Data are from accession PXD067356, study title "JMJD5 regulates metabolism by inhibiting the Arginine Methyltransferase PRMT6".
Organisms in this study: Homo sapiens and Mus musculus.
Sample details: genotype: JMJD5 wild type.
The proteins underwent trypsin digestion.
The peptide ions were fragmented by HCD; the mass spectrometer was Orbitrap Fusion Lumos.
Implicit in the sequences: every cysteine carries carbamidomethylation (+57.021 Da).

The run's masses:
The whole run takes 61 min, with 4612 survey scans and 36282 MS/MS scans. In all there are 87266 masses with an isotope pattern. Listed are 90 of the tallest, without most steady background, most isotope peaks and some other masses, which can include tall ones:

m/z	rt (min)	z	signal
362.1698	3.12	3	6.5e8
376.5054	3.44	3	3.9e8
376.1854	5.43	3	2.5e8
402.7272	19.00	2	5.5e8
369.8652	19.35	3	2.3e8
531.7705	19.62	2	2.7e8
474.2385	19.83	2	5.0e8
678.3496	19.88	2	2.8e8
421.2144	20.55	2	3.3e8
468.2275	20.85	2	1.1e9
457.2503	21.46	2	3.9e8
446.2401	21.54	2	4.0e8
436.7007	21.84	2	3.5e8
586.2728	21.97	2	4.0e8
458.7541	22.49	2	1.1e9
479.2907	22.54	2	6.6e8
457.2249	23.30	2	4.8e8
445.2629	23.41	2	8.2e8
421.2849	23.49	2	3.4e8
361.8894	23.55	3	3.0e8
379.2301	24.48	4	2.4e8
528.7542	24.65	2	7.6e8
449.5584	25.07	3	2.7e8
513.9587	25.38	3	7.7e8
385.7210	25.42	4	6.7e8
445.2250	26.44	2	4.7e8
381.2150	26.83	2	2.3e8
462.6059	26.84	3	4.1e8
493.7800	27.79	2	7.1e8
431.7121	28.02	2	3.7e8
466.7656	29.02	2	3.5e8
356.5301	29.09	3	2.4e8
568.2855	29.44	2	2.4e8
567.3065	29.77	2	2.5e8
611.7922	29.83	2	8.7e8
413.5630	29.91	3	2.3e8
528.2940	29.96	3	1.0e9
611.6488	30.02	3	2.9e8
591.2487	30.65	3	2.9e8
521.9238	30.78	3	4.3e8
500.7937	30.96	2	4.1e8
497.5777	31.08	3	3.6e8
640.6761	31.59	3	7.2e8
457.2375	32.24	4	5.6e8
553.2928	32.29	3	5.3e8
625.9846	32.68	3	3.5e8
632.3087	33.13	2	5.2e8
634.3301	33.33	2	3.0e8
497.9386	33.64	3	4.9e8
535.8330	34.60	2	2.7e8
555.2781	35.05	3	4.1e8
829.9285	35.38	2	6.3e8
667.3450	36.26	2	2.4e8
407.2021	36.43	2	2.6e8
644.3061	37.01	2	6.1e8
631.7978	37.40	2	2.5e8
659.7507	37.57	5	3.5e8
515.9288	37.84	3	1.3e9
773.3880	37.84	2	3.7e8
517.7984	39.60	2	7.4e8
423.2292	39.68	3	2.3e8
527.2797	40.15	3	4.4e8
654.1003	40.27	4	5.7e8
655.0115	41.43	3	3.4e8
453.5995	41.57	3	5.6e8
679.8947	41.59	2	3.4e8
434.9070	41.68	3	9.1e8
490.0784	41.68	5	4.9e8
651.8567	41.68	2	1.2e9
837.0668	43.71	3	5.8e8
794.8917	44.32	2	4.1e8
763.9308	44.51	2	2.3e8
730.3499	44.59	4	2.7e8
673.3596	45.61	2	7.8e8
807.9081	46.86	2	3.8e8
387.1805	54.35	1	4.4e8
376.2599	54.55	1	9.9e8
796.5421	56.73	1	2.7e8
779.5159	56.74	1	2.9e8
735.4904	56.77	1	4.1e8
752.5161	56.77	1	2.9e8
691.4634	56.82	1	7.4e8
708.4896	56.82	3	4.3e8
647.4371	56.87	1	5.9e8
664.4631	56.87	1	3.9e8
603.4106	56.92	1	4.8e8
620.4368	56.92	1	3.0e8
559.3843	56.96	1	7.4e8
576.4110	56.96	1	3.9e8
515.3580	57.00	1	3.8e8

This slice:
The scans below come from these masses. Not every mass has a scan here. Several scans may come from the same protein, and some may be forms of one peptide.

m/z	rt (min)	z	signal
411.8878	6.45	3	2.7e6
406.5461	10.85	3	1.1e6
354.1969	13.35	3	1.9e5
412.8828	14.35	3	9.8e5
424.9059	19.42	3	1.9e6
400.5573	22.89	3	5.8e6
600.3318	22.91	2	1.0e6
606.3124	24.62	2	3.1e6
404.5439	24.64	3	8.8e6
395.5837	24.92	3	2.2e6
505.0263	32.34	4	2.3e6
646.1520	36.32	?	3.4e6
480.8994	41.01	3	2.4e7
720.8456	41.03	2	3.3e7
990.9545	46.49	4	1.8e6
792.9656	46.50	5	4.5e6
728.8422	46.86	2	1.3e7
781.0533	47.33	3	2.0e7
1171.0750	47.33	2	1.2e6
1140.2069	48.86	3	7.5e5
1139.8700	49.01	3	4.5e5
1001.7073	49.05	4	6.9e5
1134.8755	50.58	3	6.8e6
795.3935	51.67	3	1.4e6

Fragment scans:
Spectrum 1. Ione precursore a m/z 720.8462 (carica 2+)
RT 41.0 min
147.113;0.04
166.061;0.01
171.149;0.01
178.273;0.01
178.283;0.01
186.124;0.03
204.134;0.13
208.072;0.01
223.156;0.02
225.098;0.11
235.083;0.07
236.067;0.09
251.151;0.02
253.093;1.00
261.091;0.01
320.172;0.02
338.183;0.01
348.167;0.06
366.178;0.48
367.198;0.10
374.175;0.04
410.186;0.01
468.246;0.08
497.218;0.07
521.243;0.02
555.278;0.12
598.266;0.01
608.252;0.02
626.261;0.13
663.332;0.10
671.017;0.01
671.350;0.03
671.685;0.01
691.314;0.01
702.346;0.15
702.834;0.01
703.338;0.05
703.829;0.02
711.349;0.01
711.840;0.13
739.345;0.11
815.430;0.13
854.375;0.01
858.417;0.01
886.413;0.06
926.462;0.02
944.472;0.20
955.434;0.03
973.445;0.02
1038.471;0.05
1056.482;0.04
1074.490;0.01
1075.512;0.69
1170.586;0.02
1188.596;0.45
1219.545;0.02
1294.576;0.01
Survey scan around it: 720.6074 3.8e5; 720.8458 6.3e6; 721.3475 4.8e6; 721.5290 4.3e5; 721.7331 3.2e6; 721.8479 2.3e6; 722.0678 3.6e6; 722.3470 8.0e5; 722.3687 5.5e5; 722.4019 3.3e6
Proposed sequence: DHIMEIFSTYGK
Confidence: firm, 99%
Labelled peaks:
y_1	147.113
y_2-H2O	186.124
y_2	204.134
internal HI-CO	223.156
a_2	225.098
b_2-H2O	235.083
internal HI	251.151
b_2	253.093
internal ME	261.091
a_3	338.183
b_3-H2O	348.167
b_3	366.178
y_3	367.198
internal IME	374.175
y_4	468.246
b_4	497.218
internal MEIF	521.243
y_5	555.278
a_5	598.266
b_5-H2O	608.252
b_5	626.261
y_11++	663.332
y_6	702.346
a_6	711.349
p-H2O++	711.840
b_6	739.345
y_7	815.430
a_7	858.417
b_7	886.413
y_8-H2O	926.462
y_8	944.472
b_8-H2O	955.434
b_8	973.445
b_9-H2O	1056.482
b_9	1074.490
y_9	1075.512
y_10-H2O	1170.586
y_10	1188.596
b_10-H2O	1219.545
b_11	1294.576

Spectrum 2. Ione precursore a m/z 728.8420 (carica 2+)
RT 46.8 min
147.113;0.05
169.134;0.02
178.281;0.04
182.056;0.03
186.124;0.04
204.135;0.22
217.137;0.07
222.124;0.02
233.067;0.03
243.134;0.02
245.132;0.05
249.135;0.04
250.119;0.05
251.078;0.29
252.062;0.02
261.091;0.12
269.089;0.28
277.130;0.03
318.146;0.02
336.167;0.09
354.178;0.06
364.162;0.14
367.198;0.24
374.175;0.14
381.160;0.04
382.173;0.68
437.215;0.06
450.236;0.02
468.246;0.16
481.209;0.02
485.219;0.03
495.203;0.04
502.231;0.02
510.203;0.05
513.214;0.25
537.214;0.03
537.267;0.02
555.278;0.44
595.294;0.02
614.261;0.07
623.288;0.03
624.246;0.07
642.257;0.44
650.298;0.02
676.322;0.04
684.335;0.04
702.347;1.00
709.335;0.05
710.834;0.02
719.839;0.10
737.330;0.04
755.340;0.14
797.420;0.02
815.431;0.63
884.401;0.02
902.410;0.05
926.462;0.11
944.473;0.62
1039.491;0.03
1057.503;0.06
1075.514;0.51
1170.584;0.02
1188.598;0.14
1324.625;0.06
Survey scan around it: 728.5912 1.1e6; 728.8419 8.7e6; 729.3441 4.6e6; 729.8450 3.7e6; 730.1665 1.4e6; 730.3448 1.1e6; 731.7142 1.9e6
Against scan 1, the neutral mass is about 15.99 Da heavier. Shared peaks include that scan's y_3, y_4, y_5, y_6, y_7, y_8, y_9 and y_10. Moved by the same mass: that scan's b_2 to 269.089, b_3 to 382.173, b_4 to 513.214, b_5 to 642.257, b_6 to 755.340.
Proposed sequence: DH[+15.9949]IMEIFSTYGK
Confidence: firm, 99%
Labelled peaks:
y_1	147.113
y_2-H2O	186.124
y_2	204.135
internal IM-CO	217.137
internal EI	243.134
internal IM	245.132
b_2-H2O	251.078
internal ME	261.091
b_2	269.089
a_3	354.178
b_3-H2O	364.162
y_3	367.198
internal IME	374.175
b_3	382.173
y_4-H2O	450.236
y_4	468.246
a_4	485.219
b_4-H2O	495.203
b_4	513.214
y_5-H2O	537.267
y_5	555.278
a_5	614.261
b_5-H2O	624.246
b_5	642.257
y_6-H2O	684.335
y_6	702.347
p-H2O++	719.839
b_6-H2O	737.330
b_6	755.340
y_7-H2O	797.420
y_7	815.431
b_7-H2O	884.401
b_7	902.410
y_8-H2O	926.462
y_8	944.473
y_9-H2O	1057.503
y_9	1075.514
y_10-H2O	1170.584
y_10	1188.598
y_11-NH3	1324.625

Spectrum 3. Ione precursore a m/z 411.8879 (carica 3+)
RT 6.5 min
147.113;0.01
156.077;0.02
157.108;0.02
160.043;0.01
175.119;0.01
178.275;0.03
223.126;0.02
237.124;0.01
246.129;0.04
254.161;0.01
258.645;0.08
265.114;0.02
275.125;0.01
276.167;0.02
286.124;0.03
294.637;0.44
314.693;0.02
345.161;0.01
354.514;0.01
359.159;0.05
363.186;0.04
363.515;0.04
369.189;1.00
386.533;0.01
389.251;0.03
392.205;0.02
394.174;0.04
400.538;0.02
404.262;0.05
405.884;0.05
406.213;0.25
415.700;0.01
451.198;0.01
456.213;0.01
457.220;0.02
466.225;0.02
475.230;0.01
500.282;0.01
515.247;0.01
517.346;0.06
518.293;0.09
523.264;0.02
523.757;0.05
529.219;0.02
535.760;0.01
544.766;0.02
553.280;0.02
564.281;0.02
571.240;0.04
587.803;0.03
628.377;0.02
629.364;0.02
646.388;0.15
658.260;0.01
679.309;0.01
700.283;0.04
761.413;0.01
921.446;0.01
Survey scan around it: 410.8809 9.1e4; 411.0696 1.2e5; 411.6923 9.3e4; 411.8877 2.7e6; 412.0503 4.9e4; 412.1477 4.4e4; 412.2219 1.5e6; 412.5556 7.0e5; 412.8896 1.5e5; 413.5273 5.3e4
Proposed sequence: no reliable match

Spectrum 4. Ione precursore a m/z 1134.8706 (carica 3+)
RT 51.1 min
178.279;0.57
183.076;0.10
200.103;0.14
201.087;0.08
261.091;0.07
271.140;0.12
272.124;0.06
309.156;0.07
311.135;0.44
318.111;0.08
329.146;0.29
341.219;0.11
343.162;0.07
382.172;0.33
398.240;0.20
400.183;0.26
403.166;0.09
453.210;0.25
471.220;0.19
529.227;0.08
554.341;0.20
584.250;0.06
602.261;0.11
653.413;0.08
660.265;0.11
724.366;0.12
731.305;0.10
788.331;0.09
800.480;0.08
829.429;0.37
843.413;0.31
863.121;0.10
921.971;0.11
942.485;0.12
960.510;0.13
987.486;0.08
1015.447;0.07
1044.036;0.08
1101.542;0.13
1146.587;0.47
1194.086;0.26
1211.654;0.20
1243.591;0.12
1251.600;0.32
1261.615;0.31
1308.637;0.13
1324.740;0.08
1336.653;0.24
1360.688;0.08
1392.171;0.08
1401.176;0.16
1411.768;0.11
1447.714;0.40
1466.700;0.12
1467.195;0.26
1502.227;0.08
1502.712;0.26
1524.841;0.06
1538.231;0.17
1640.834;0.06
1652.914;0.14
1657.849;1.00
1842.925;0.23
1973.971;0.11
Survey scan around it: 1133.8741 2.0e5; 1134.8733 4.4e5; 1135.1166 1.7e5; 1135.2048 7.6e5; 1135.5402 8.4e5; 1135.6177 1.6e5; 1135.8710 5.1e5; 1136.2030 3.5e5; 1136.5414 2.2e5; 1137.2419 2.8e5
Proposed sequence: EAQAAMEGLN[+0.9840]GQDLMGQPISVDWCFVRGPPK
Confidence: firm, 98%
Labelled peaks:
b_2-H2O	183.076
internal AQ	200.103
b_2	201.087
internal ME	261.091
internal AQA	271.140
b_3-H2O	311.135
internal MEG	318.111
b_3	329.146
y_3	341.219
internal GLN[+0.9840]G	343.162
b_4-H2O	382.172
y_4	398.240
b_4	400.183
internal AAME	403.166
b_5-H2O	453.210
b_5	471.220
y_5	554.341
b_6-H2O	584.250
b_6	602.261
y_6	653.413
y_12++	724.366
b_7	731.305
b_8	788.331
y_7	800.480
y_14++	829.429
y_16++	921.971
y_8	960.510
y_17++	987.486
y_18++	1044.036
y_19++	1101.542
y_9	1146.587
y_21++	1194.086
y_22++	1251.600
y_10	1261.615
y_24++	1336.653
y_11	1360.688
y_25-H2O++	1392.171
y_25++	1401.176
y_12	1447.714
y_26++	1466.700
y_26++ M+1	1467.195
y_27++	1502.227
y_14-NH3	1640.834
y_14	1657.849
y_16	1842.925
y_17	1973.971

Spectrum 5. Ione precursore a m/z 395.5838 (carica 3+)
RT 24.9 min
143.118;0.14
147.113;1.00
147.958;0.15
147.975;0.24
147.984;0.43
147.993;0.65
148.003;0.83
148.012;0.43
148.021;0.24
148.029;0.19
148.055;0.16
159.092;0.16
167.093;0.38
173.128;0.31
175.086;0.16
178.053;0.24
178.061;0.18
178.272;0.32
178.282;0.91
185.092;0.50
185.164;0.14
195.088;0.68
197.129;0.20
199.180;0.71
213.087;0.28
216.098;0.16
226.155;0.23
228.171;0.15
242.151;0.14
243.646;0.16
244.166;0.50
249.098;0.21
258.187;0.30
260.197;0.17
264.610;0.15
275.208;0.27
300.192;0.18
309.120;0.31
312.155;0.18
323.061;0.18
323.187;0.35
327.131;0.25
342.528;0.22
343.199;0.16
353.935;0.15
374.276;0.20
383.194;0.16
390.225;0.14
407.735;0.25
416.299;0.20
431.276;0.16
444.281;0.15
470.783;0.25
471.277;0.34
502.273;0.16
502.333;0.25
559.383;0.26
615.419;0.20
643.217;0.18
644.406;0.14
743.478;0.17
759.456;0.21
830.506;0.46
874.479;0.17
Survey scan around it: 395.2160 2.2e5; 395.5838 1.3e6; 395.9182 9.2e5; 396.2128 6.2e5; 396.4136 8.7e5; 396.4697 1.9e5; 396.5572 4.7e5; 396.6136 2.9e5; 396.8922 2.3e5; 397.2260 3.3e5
Proposed sequence: LLQSQLQVKK
Confidence: firm, 98%
Labelled peaks:
y_1	147.113
a_2	199.180
y_2	275.208
y_3	374.276
y_8-H2O++	470.783
y_8-NH3++	471.277
y_4	502.333
y_5	615.419
y_6	743.478
y_7	830.506

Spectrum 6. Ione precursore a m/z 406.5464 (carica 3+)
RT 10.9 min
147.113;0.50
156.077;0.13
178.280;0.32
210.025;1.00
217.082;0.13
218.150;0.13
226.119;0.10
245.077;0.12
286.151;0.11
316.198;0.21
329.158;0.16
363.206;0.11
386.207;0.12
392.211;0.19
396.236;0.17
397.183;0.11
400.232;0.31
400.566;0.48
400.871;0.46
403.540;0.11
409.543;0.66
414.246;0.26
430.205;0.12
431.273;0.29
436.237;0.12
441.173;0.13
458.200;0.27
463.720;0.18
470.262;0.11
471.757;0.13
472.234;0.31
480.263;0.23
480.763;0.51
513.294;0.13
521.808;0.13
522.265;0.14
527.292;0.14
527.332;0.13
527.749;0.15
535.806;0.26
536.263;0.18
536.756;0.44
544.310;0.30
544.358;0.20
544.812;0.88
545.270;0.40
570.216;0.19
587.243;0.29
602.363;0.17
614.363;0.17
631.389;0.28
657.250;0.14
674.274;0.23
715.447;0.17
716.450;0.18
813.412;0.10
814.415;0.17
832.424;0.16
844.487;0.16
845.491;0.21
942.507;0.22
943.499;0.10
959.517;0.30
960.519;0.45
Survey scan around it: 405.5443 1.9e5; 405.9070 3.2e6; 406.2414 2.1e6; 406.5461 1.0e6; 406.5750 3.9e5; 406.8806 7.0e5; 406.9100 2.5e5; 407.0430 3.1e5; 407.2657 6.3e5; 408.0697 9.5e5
Proposed sequence: [+43.0058]-EREESLRQK
Confidence: tentative, 50%
Labelled peaks:
y_1	147.113
b_2-H2O++	156.077
y_5++	316.198
b_2	329.158
p-NH3+++	400.871
y_3-NH3	414.246
a_3	430.205
y_3	431.273
y_7-H2O++	436.237
b_3-NH3	441.173
b_3	458.200
b_7-NH3++	463.720
b_7++	472.234
y_4-NH3	527.332
b_8-NH3++	527.749
b_8++	536.263
y_4	544.358
b_4-NH3	570.216
b_4	587.243
y_5-NH3	614.363
y_5	631.389
b_5-NH3	657.250
b_5	674.274

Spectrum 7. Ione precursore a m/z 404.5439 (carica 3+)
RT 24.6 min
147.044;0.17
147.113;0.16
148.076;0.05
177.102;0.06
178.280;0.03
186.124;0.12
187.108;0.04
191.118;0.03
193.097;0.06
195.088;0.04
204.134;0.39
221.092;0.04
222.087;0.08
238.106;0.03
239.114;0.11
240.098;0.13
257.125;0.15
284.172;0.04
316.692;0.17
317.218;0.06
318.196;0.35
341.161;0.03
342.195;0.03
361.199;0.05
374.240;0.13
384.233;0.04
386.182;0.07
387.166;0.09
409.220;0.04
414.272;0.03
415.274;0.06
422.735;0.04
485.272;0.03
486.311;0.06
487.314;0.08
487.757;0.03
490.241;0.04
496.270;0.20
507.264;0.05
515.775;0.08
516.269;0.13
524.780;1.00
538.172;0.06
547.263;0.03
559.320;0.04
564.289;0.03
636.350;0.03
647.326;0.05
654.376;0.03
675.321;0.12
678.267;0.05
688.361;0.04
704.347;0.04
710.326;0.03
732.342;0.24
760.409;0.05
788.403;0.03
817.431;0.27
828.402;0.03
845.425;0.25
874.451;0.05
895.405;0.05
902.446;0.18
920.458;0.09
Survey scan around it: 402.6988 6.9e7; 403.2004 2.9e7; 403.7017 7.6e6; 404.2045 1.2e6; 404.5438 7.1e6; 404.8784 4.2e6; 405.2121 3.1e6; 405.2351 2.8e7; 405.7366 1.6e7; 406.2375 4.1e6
Proposed sequence: YGFREGQGLGK
Confidence: firm, 99%
Labelled peaks:
y_1	147.113
y_2-H2O	186.124
y_2-NH3	187.108
a_2	193.097
y_2	204.134
b_2	221.092
y_3	317.218
internal GFR	361.199
y_4	374.240
y_8++	422.735
y_5-NH3	485.272
y_9-NH3++	487.757
internal GFRE	490.241
y_9++	496.270
y_10-H2O++	515.775
y_10-NH3++	516.269
y_10++	524.780
y_6	559.320
y_7	688.361
b_6	710.326
b_8	895.405

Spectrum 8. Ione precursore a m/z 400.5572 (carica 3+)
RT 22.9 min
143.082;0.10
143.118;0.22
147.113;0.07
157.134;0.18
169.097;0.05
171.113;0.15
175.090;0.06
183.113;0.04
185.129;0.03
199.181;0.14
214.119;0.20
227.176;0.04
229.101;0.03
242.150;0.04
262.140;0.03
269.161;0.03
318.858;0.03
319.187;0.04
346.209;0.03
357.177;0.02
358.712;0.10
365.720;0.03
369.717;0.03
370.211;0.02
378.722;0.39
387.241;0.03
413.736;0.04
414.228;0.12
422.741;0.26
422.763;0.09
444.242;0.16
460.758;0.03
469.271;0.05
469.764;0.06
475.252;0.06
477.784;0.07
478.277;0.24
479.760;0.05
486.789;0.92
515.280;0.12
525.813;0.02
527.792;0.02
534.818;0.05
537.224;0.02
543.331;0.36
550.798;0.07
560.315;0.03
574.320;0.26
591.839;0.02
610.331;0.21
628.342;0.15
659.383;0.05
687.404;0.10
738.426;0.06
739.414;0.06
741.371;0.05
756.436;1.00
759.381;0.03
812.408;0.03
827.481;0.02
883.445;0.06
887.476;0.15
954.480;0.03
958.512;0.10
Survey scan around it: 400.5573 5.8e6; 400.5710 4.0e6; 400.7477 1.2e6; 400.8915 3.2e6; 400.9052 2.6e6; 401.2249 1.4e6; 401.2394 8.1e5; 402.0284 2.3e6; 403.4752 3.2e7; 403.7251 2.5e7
Proposed sequence: VAAAMPVRAADK
Confidence: firm, 99%
Labelled peaks:
a_2	143.118
y_1	147.113
b_2	171.113
internal AAA	214.119
b_3	242.150
y_2	262.140
y_7-H2O++	369.717
y_7-NH3++	370.211
y_7++	378.722
y_8++	444.242
b_10-H2O++	460.758
b_10++	469.764
y_9++	479.760
y_10++	515.280
y_11++	550.798
y_5	560.315
internal PVRAAD	610.331
y_6	659.383
y_7-H2O	738.426
y_7-NH3	739.414
y_7	756.436
y_8	887.476
y_9	958.512

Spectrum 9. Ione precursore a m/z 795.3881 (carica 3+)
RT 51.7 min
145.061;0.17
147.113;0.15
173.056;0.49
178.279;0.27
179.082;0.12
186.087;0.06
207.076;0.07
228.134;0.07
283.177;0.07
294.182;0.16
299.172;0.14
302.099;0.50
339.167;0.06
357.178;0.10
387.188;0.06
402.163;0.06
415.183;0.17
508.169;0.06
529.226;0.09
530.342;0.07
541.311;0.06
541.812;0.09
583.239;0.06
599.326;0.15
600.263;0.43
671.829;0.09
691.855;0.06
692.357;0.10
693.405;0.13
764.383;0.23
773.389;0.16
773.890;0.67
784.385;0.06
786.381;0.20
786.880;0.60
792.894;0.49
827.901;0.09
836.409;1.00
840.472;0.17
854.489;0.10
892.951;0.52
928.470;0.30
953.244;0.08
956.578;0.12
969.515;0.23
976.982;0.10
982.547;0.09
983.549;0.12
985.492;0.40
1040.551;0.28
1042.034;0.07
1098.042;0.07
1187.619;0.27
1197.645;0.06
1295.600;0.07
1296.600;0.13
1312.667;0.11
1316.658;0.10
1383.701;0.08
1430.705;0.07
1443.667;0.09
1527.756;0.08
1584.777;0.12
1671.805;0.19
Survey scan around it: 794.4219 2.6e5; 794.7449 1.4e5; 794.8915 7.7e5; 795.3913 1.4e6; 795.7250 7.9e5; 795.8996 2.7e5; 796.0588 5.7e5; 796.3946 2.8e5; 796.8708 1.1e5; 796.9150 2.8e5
Proposed sequence: [+43.0058]-EELNAISGPNEFAEFYNRLK
Confidence: good, 90%
Labelled peaks:
a_1	145.061
y_1	147.113
b_1	173.056
internal NA	186.087
internal LN	228.134
internal LNA	299.172
b_2	302.099
internal ELN-H2O	339.167
internal ELN	357.178
a_3	387.188
b_3	415.183
b_4	529.226
y_4	530.342
b_5-NH3	583.239
b_5	600.263
y_5	693.405
y_12++	764.383
y_13-NH3++	784.385
y_13++	792.894
y_14-NH3++	827.901
y_14++	836.409
y_6	840.472
y_15++	892.951
y_16++	928.470
y_7	969.515
y_17-NH3++	976.982
y_17++	985.492
y_8	1040.551
y_18++	1042.034
y_19-NH3++	1098.042
y_9	1187.619
y_10	1316.658
y_11	1430.705
y_12	1527.756
y_13	1584.777
y_14	1671.805

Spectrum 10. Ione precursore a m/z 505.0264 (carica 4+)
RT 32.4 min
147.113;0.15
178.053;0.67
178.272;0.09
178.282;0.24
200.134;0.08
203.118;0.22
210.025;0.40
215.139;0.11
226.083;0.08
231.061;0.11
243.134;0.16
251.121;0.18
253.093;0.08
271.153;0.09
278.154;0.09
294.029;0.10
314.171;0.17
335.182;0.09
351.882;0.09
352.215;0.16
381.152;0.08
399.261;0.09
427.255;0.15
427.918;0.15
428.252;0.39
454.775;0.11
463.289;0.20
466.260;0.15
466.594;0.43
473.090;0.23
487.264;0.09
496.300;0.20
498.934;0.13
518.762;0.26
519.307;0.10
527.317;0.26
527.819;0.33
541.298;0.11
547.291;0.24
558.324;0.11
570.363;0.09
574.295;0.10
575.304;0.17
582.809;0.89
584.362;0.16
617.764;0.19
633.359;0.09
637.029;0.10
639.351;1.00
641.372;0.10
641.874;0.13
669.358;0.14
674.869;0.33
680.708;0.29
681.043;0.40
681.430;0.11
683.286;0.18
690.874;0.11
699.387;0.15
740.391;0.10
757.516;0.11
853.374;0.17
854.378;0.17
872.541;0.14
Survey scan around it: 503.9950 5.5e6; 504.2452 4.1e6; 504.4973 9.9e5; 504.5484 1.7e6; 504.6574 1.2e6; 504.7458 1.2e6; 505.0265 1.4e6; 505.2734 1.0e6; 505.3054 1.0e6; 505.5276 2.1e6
Proposed sequence: IEAINQAIANEYEVRRK
Confidence: firm, 99%
Labelled peaks:
y_1	147.113
a_2	215.139
b_2	243.134
b_3	314.171
a_4	399.261
b_4	427.255
b_5	541.298
y_8++	547.291
y_9-NH3++	574.295
y_9++	582.809
y_10++	639.351
b_6	669.358
y_11++	674.869
b_7	740.391

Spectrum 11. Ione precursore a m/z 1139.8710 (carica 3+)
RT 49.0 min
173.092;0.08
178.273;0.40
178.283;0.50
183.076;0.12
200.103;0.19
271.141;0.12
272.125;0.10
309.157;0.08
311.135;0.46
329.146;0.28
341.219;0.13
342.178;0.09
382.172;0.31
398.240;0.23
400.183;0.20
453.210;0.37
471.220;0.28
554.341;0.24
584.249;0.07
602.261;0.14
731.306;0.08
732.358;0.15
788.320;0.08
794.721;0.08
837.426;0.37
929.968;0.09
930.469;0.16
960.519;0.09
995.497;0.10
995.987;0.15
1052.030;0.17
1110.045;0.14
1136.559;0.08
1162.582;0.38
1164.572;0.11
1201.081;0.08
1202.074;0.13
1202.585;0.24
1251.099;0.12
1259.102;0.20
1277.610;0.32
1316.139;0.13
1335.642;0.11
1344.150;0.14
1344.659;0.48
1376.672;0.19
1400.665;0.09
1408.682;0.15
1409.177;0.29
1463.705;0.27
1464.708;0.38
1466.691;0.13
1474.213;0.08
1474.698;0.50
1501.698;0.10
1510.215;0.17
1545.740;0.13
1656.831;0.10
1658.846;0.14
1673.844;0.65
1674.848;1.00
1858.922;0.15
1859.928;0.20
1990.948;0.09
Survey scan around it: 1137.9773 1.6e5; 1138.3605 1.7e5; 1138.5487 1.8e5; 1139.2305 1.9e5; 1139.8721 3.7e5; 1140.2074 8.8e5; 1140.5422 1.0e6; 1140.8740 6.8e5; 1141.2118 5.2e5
Against scan 4, the neutral mass is about 15.00 Da heavier. Recurring here: that scan's b_5, b_6, b_7, b_8, y_3, y_4, y_5 and y_8. Moved by the same mass, divided by the ion's charge: that scan's y_22++ to 1259.102, y_24++ to 1344.150, y_25++ to 1408.682, y_26++ to 1474.213.
Proposed sequence: EAQAAMEGLNGQDLMGQPISVDW[+15.9949]CFVRGPPK
Confidence: firm, 99%
Labelled peaks:
a_2	173.092
b_2-H2O	183.076
internal AQ	200.103
internal AQA	271.141
b_3-H2O	311.135
b_3	329.146
y_3	341.219
internal AQAA	342.178
b_4-H2O	382.172
y_4	398.240
b_4	400.183
b_5-H2O	453.210
b_5	471.220
y_5	554.341
b_6-H2O	584.249
b_6	602.261
b_7	731.306
y_12++	732.358
b_8	788.320
y_14++	837.426
y_16++	929.968
y_16++ M+1	930.469
y_8	960.519
y_17++	995.497
y_18++	1052.030
y_9	1162.582
y_20-H2O++	1164.572
y_21++	1202.074
y_21++ M+1	1202.585
y_22++	1259.102
y_10	1277.610
y_24-NH3++	1335.642
y_24++	1344.150
y_11	1376.672
y_25++	1408.682
y_25++ M+1	1409.177
y_12	1463.705
y_12 M+1	1464.708
y_26++	1474.213
b_27-H2O++	1501.698
y_14-NH3	1656.831
y_14	1673.844
y_14 M+1	1674.848
y_16	1858.922
y_16 M+1	1859.928

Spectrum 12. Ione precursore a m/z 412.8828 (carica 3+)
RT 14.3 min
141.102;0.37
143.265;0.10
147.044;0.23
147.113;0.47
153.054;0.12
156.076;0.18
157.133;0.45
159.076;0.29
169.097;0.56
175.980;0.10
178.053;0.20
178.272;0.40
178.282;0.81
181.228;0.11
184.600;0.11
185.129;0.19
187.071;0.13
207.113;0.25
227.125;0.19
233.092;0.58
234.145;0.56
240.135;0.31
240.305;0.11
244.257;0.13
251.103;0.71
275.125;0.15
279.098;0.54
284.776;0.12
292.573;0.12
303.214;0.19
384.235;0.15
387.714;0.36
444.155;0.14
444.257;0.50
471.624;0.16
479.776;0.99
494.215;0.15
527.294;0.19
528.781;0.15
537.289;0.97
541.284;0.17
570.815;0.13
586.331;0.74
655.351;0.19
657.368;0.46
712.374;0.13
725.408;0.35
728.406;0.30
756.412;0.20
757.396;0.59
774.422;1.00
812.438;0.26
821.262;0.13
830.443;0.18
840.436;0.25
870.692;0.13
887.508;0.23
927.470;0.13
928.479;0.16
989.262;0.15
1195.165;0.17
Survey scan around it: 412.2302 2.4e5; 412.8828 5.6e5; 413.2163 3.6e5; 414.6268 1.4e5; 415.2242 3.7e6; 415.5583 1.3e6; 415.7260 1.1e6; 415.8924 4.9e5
Proposed sequence: YDAIARQGQSK
Confidence: firm, 99%
Labelled peaks:
y_1	147.113
y_2	234.145
a_2	251.103
b_2	279.098
y_7++	387.714
y_8++	444.257
y_9++	479.776
y_10-NH3++	528.781
y_10++	537.289
y_7-H2O	756.412
y_7-NH3	757.396
y_7	774.422
y_8	887.508

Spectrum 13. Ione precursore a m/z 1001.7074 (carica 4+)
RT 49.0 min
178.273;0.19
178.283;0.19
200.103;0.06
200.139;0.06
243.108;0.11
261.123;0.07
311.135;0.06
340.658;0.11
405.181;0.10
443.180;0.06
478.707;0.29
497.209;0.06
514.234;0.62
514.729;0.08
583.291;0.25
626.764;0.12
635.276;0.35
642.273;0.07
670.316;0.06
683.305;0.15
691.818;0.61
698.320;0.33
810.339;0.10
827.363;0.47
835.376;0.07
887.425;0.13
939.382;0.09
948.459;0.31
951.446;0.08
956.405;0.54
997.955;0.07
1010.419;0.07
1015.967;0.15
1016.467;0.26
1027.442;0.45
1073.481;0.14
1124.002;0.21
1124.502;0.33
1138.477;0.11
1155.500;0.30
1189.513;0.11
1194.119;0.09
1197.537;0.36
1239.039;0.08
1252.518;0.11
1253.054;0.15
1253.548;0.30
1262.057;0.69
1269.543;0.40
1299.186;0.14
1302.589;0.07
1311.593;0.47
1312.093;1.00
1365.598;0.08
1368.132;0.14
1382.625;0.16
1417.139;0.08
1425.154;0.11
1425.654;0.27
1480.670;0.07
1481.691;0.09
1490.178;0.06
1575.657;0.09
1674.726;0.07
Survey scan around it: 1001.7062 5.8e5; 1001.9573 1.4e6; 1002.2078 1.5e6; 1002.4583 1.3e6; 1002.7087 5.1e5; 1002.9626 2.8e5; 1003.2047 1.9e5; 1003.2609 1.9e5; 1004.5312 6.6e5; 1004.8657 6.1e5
Proposed sequence: [+43.0058]-ARENPSEEAQNLVEFTDEEGYGRYLDLHDCYLK
Confidence: fair, 70%
Labelled peaks:
internal AQ	200.103
internal QN	243.108
b_6-H2O++	340.658
b_7-H2O++	405.181
b_8++	478.707
b_4-NH3	497.209
b_4	514.234
y_4	583.291
b_11-NH3++	626.764
b_11++	635.276
internal PSEEAQ	642.273
y_10++	670.316
b_12-NH3++	683.305
b_12++	691.818
b_6	698.320
b_7-NH3	810.339
b_7	827.363
y_6	835.376
b_8-NH3	939.382
y_7	948.459
y_15++	951.446
b_8	956.405
b_9-NH3	1010.419
y_16++	1015.967
y_16++ M+1	1016.467
b_9	1027.442
y_17++	1073.481
y_18++	1124.002
y_18++ M+1	1124.502
b_10-NH3	1138.477
b_10	1155.500
y_19++	1197.537
b_11-NH3	1252.518
y_20-H2O++	1253.054
y_20-NH3++	1253.548
y_20++	1262.057
b_11	1269.543
y_21-H2O++	1302.589
y_21++	1311.593
y_21++ M+1	1312.093
b_12-NH3	1365.598
y_22++	1368.132
b_12	1382.625
y_23++	1425.154
y_23++ M+1	1425.654
y_24-NH3++	1480.670
b_13	1481.691

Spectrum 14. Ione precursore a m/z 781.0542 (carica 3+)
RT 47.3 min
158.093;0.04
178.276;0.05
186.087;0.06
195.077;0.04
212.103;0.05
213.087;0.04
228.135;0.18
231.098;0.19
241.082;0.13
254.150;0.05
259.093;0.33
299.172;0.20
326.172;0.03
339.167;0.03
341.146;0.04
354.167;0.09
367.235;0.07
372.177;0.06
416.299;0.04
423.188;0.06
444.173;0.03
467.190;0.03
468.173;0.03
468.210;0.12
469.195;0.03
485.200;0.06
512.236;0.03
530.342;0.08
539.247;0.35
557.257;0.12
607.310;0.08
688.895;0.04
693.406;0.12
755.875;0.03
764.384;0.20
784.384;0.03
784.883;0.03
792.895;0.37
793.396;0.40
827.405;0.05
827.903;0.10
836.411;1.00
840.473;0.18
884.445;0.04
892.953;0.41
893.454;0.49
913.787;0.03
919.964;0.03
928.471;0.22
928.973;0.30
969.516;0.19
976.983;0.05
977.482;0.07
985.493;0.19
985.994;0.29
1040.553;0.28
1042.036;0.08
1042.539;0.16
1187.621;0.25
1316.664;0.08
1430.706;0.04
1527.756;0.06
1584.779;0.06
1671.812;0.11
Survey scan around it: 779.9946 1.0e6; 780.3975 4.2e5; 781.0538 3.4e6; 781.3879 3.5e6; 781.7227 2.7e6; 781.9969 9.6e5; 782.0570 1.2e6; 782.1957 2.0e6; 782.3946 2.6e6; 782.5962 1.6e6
Relative to scan 9, this peptide measures about 43.00 Da lighter. Shared peaks include scan 9's y_13, y_13++, y_14, y_14++, y_15++, y_16++, y_17++ and y_18++. Shifted by that mass: scan 9's b_2 to 259.093, b_3 to 372.177, b_5 to 557.257.
Proposed sequence: EELNAISGPNEFAEFYNRLK
Confidence: firm, 99%
Labelled peaks:
internal NA-CO	158.093
internal NA	186.087
internal PN	212.103
internal LN	228.135
a_2	231.098
b_2-H2O	241.082
b_2	259.093
internal LNA	299.172
internal PNE	341.146
b_3-H2O	354.167
b_3	372.177
y_3	416.299
b_4-H2O	468.210
b_4-NH3	469.195
y_4	530.342
b_5-H2O	539.247
b_5	557.257
y_5	693.406
y_12-NH3++	755.875
y_12++	764.384
y_13-NH3++	784.384
y_13-NH3++ M+1	784.883
y_13++	792.895
y_13++ M+1	793.396
y_14-H2O++	827.405
y_14-NH3++	827.903
y_14++	836.411
y_6	840.473
y_15-NH3++	884.445
y_15++	892.953
y_15++ M+1	893.454
y_16-NH3++	919.964
y_16++	928.471
y_16++ M+1	928.973
y_7	969.516
y_17-NH3++	976.983
y_17-NH3++ M+1	977.482
y_17++	985.493
y_17++ M+1	985.994
y_8	1040.553
y_18++	1042.036
y_18++ M+1	1042.539
y_9	1187.621
y_10	1316.664
y_11	1430.706
y_12	1527.756
y_13	1584.779
y_14	1671.812

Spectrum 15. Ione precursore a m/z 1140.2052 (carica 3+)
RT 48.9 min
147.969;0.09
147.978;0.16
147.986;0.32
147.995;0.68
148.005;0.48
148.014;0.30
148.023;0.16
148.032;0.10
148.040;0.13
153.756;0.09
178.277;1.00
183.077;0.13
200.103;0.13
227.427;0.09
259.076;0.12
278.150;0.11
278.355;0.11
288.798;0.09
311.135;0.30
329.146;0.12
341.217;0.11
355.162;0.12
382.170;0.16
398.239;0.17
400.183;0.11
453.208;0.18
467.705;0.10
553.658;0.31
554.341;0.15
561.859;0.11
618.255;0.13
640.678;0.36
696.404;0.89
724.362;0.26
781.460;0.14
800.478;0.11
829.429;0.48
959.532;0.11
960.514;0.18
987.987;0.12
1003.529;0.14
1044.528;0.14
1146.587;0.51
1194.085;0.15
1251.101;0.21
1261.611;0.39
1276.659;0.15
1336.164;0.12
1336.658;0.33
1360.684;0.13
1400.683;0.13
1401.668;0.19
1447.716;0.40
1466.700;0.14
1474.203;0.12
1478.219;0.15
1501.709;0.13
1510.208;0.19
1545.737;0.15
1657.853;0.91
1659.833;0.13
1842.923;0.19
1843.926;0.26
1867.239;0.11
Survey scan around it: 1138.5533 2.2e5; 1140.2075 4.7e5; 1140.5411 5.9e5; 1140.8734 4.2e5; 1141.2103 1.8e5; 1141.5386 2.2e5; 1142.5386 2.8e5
Proposed sequence: EAQAAM[+15.9949]EGLNGQDLMGQPISVDWCFVRGPPK via the M+1 peak
Confidence: firm, 98%
Labelled peaks:
b_2-H2O	183.077
internal AQ	200.103
b_3-H2O	311.135
b_3	329.146
y_3	341.217
b_4-H2O	382.170
y_4	398.239
b_4	400.183
b_5-H2O	453.208
y_5	554.341
b_6	618.255
y_12++	724.362
y_7	800.478
y_14++	829.429
y_8	960.514
y_9	1146.587
y_21++	1194.085
y_22++	1251.101
y_10	1261.611
y_24++	1336.164
y_24++ M+1	1336.658
y_11	1360.684
y_25++	1400.683
y_12	1447.716
y_26++	1474.203
y_14	1657.853
y_16	1842.923
y_16 M+1	1843.926

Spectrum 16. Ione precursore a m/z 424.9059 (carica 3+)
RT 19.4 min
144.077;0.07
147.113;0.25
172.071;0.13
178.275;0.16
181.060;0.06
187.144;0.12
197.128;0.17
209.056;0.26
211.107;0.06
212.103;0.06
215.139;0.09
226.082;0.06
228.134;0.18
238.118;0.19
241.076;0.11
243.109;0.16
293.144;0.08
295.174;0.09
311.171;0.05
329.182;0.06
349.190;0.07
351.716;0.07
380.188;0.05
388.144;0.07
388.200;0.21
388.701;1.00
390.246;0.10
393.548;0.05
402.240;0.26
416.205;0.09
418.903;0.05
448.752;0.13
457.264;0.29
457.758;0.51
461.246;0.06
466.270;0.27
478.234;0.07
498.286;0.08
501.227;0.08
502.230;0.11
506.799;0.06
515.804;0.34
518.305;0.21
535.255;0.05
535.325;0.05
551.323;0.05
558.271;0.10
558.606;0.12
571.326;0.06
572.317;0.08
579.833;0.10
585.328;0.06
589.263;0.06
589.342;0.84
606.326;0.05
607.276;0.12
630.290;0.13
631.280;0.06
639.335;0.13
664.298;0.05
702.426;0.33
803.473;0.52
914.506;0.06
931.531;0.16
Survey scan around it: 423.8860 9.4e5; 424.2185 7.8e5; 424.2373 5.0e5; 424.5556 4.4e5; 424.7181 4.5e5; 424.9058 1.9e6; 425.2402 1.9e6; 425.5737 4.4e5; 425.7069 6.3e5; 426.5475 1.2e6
Proposed sequence: NGAVQTIAQRSK
Confidence: firm, 99%
Labelled peaks:
a_2	144.077
y_1	147.113
b_2	172.071
internal TI-CO	187.144
internal TI-H2O	197.128
internal TI	215.139
b_3-NH3	226.082
internal VQ	228.134
b_3	243.109
y_5++	295.174
internal VQT-H2O	311.171
internal VQT	329.182
y_6++	351.716
y_3	390.246
y_7++	402.240
p-H2O+++	418.903
y_8-H2O++	457.264
y_8-NH3++	457.758
y_8++	466.270
y_9-H2O++	506.799
y_9++	515.804
y_4	518.305
y_10++	551.323
y_5-H2O	571.326
y_5-NH3	572.317
y_11++	579.833
y_5	589.342
y_6	702.426
y_7	803.473
y_8-NH3	914.506
y_8	931.531

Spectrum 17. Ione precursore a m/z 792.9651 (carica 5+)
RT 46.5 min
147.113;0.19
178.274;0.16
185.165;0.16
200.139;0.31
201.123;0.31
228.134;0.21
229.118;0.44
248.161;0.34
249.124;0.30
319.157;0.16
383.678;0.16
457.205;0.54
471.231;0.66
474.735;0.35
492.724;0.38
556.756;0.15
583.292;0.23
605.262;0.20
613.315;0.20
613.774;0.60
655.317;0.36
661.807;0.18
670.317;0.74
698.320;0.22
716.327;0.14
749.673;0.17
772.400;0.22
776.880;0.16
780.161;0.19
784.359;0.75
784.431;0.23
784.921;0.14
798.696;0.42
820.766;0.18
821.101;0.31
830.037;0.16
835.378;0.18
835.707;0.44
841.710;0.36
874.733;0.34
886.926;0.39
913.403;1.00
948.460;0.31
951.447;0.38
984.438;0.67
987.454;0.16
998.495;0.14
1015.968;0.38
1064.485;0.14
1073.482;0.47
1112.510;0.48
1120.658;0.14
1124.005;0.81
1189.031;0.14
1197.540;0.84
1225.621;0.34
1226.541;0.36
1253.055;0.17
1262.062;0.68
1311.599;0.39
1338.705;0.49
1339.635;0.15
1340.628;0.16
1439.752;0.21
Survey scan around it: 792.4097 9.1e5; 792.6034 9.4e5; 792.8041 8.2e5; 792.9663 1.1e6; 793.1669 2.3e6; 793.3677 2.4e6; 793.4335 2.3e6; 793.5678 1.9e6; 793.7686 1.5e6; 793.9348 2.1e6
Proposed sequence: ARENPSEEAQNLVEFTDEEGYGRYLDLHDCYLK
Confidence: firm, 99%
Labelled peaks:
y_1	147.113
internal NL-CO	200.139
internal VE-CO	201.123
internal NL	228.134
internal VE	229.118
internal FT	249.124
b_6-H2O++	319.157
b_7-H2O++	383.678
b_8++	457.205
b_4	471.231
y_7++	474.735
b_9++	492.724
b_10++	556.756
y_4	583.292
b_11-NH3++	605.262
b_11++	613.774
b_6	655.317
b_12-NH3++	661.807
b_12++	670.317
y_5	698.320
y_18+++	749.673
y_12++	776.880
b_7	784.359
y_19+++	798.696
y_6	835.378
y_20+++	841.710
b_23+++	874.733
y_14++	886.926
b_8	913.403
y_7	948.460
y_15++	951.447
b_9	984.438
y_16++	1015.968
y_17-H2O++	1064.485
y_17++	1073.482
y_18++	1124.005
y_19-NH3++	1189.031
y_19++	1197.540
b_11	1226.541
y_20-H2O++	1253.055
y_20++	1262.062
b_23++	1311.599
b_12	1339.635
b_12 M+1	1340.628

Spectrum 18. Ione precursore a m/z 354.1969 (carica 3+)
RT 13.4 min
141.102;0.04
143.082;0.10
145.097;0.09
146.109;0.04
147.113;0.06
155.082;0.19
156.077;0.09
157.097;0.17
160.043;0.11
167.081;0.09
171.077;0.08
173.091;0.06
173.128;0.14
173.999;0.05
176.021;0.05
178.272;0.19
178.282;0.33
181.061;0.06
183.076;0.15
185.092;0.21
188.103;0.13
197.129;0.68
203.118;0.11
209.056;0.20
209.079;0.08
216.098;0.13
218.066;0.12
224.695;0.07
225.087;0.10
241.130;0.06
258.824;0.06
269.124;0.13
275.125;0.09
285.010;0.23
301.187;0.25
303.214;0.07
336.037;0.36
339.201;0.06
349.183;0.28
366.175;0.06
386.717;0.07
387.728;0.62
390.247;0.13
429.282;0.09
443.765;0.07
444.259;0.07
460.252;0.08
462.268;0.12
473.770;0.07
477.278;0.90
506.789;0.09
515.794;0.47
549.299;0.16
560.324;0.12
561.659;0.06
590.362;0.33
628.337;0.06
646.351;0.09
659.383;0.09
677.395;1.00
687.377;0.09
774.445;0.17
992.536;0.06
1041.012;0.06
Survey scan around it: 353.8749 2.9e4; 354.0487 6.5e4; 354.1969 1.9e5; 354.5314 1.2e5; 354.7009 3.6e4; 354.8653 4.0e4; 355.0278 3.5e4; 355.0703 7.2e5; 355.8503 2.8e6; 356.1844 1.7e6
Proposed sequence: NTAPSLSSRK
Confidence: firm, 99%
Labelled peaks:
y_1	147.113
a_2	188.103
b_2	216.098
b_3-H2O	269.124
y_2	303.214
y_6++	339.201
b_4-H2O	366.175
y_7++	387.728
y_3	390.247
internal LSSR	444.259
y_4-NH3	460.252
y_9++	473.770
y_4	477.278
y_5	590.362
y_6-H2O	659.383
y_6	677.395
y_7	774.445

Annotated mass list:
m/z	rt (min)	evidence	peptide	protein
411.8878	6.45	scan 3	no label	-
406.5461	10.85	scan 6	[+43.0058]-EREESLRQK (uncertain)	NKAP, if the peptide is right
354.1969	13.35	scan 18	NTAPSLSSRK	CDYL (or a close relative)
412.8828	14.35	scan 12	YDAIARQGQSK	SNW1
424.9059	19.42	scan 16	NGAVQTIAQRSK	MRPS5
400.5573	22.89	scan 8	VAAAMPVRAADK	SNW1
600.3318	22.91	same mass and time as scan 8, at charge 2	VAAAMPVRAADK	SNW1
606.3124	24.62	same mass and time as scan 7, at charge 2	YGFREGQGLGK	RBM17
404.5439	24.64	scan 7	YGFREGQGLGK	RBM17
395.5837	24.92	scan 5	LLQSQLQVKK	RBM17
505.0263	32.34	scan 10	IEAINQAIANEYEVRRK	FAM98A
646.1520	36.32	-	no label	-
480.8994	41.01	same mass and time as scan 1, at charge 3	DHIMEIFSTYGK	RNPS1
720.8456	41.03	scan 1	DHIMEIFSTYGK	RNPS1
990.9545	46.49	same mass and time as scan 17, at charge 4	ARENPSEEAQNLVEFTDEEGYGRYLDLHDCYLK	SF3A3
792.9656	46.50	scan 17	ARENPSEEAQNLVEFTDEEGYGRYLDLHDCYLK	SF3A3
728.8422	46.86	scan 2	DH[+15.9949]IMEIFSTYGK	RNPS1
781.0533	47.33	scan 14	EELNAISGPNEFAEFYNRLK	SF3A3
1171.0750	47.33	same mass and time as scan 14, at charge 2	EELNAISGPNEFAEFYNRLK	SF3A3
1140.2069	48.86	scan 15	EAQAAM[+15.9949]EGLNGQDLMGQPISVDWCFVRGPPK via the M+1 peak	RBM8A
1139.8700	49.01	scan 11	EAQAAMEGLNGQDLMGQPISVDW[+15.9949]CFVRGPPK	RBM8A
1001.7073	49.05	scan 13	[+43.0058]-ARENPSEEAQNLVEFTDEEGYGRYLDLHDCYLK (uncertain)	SF3A3, if the peptide is right
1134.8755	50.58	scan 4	EAQAAMEGLN[+0.9840]GQDLMGQPISVDWCFVRGPPK	RBM8A
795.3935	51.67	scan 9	[+43.0058]-EELNAISGPNEFAEFYNRLK	SF3A3

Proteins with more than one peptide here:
- Scans 5 and 7: 2 peptides of Splicing factor 45 (RBM17, Q96I25). These scans cover residues 25-34 and 246-256 of its 401 residues.
- Scans 8 and 12: 2 peptides of SNW domain-containing protein 1 (SNW1, Q13573). These scans cover residues 98-108 and 159-170 of its 536 residues.
- Scans 9, 14 and 17: 2 peptides of Splicing factor 3A subunit 3 (SF3A3, Q12874). These scans cover residues 70-89 and 116-148 of its 501 residues. Scan 13 may belong here too.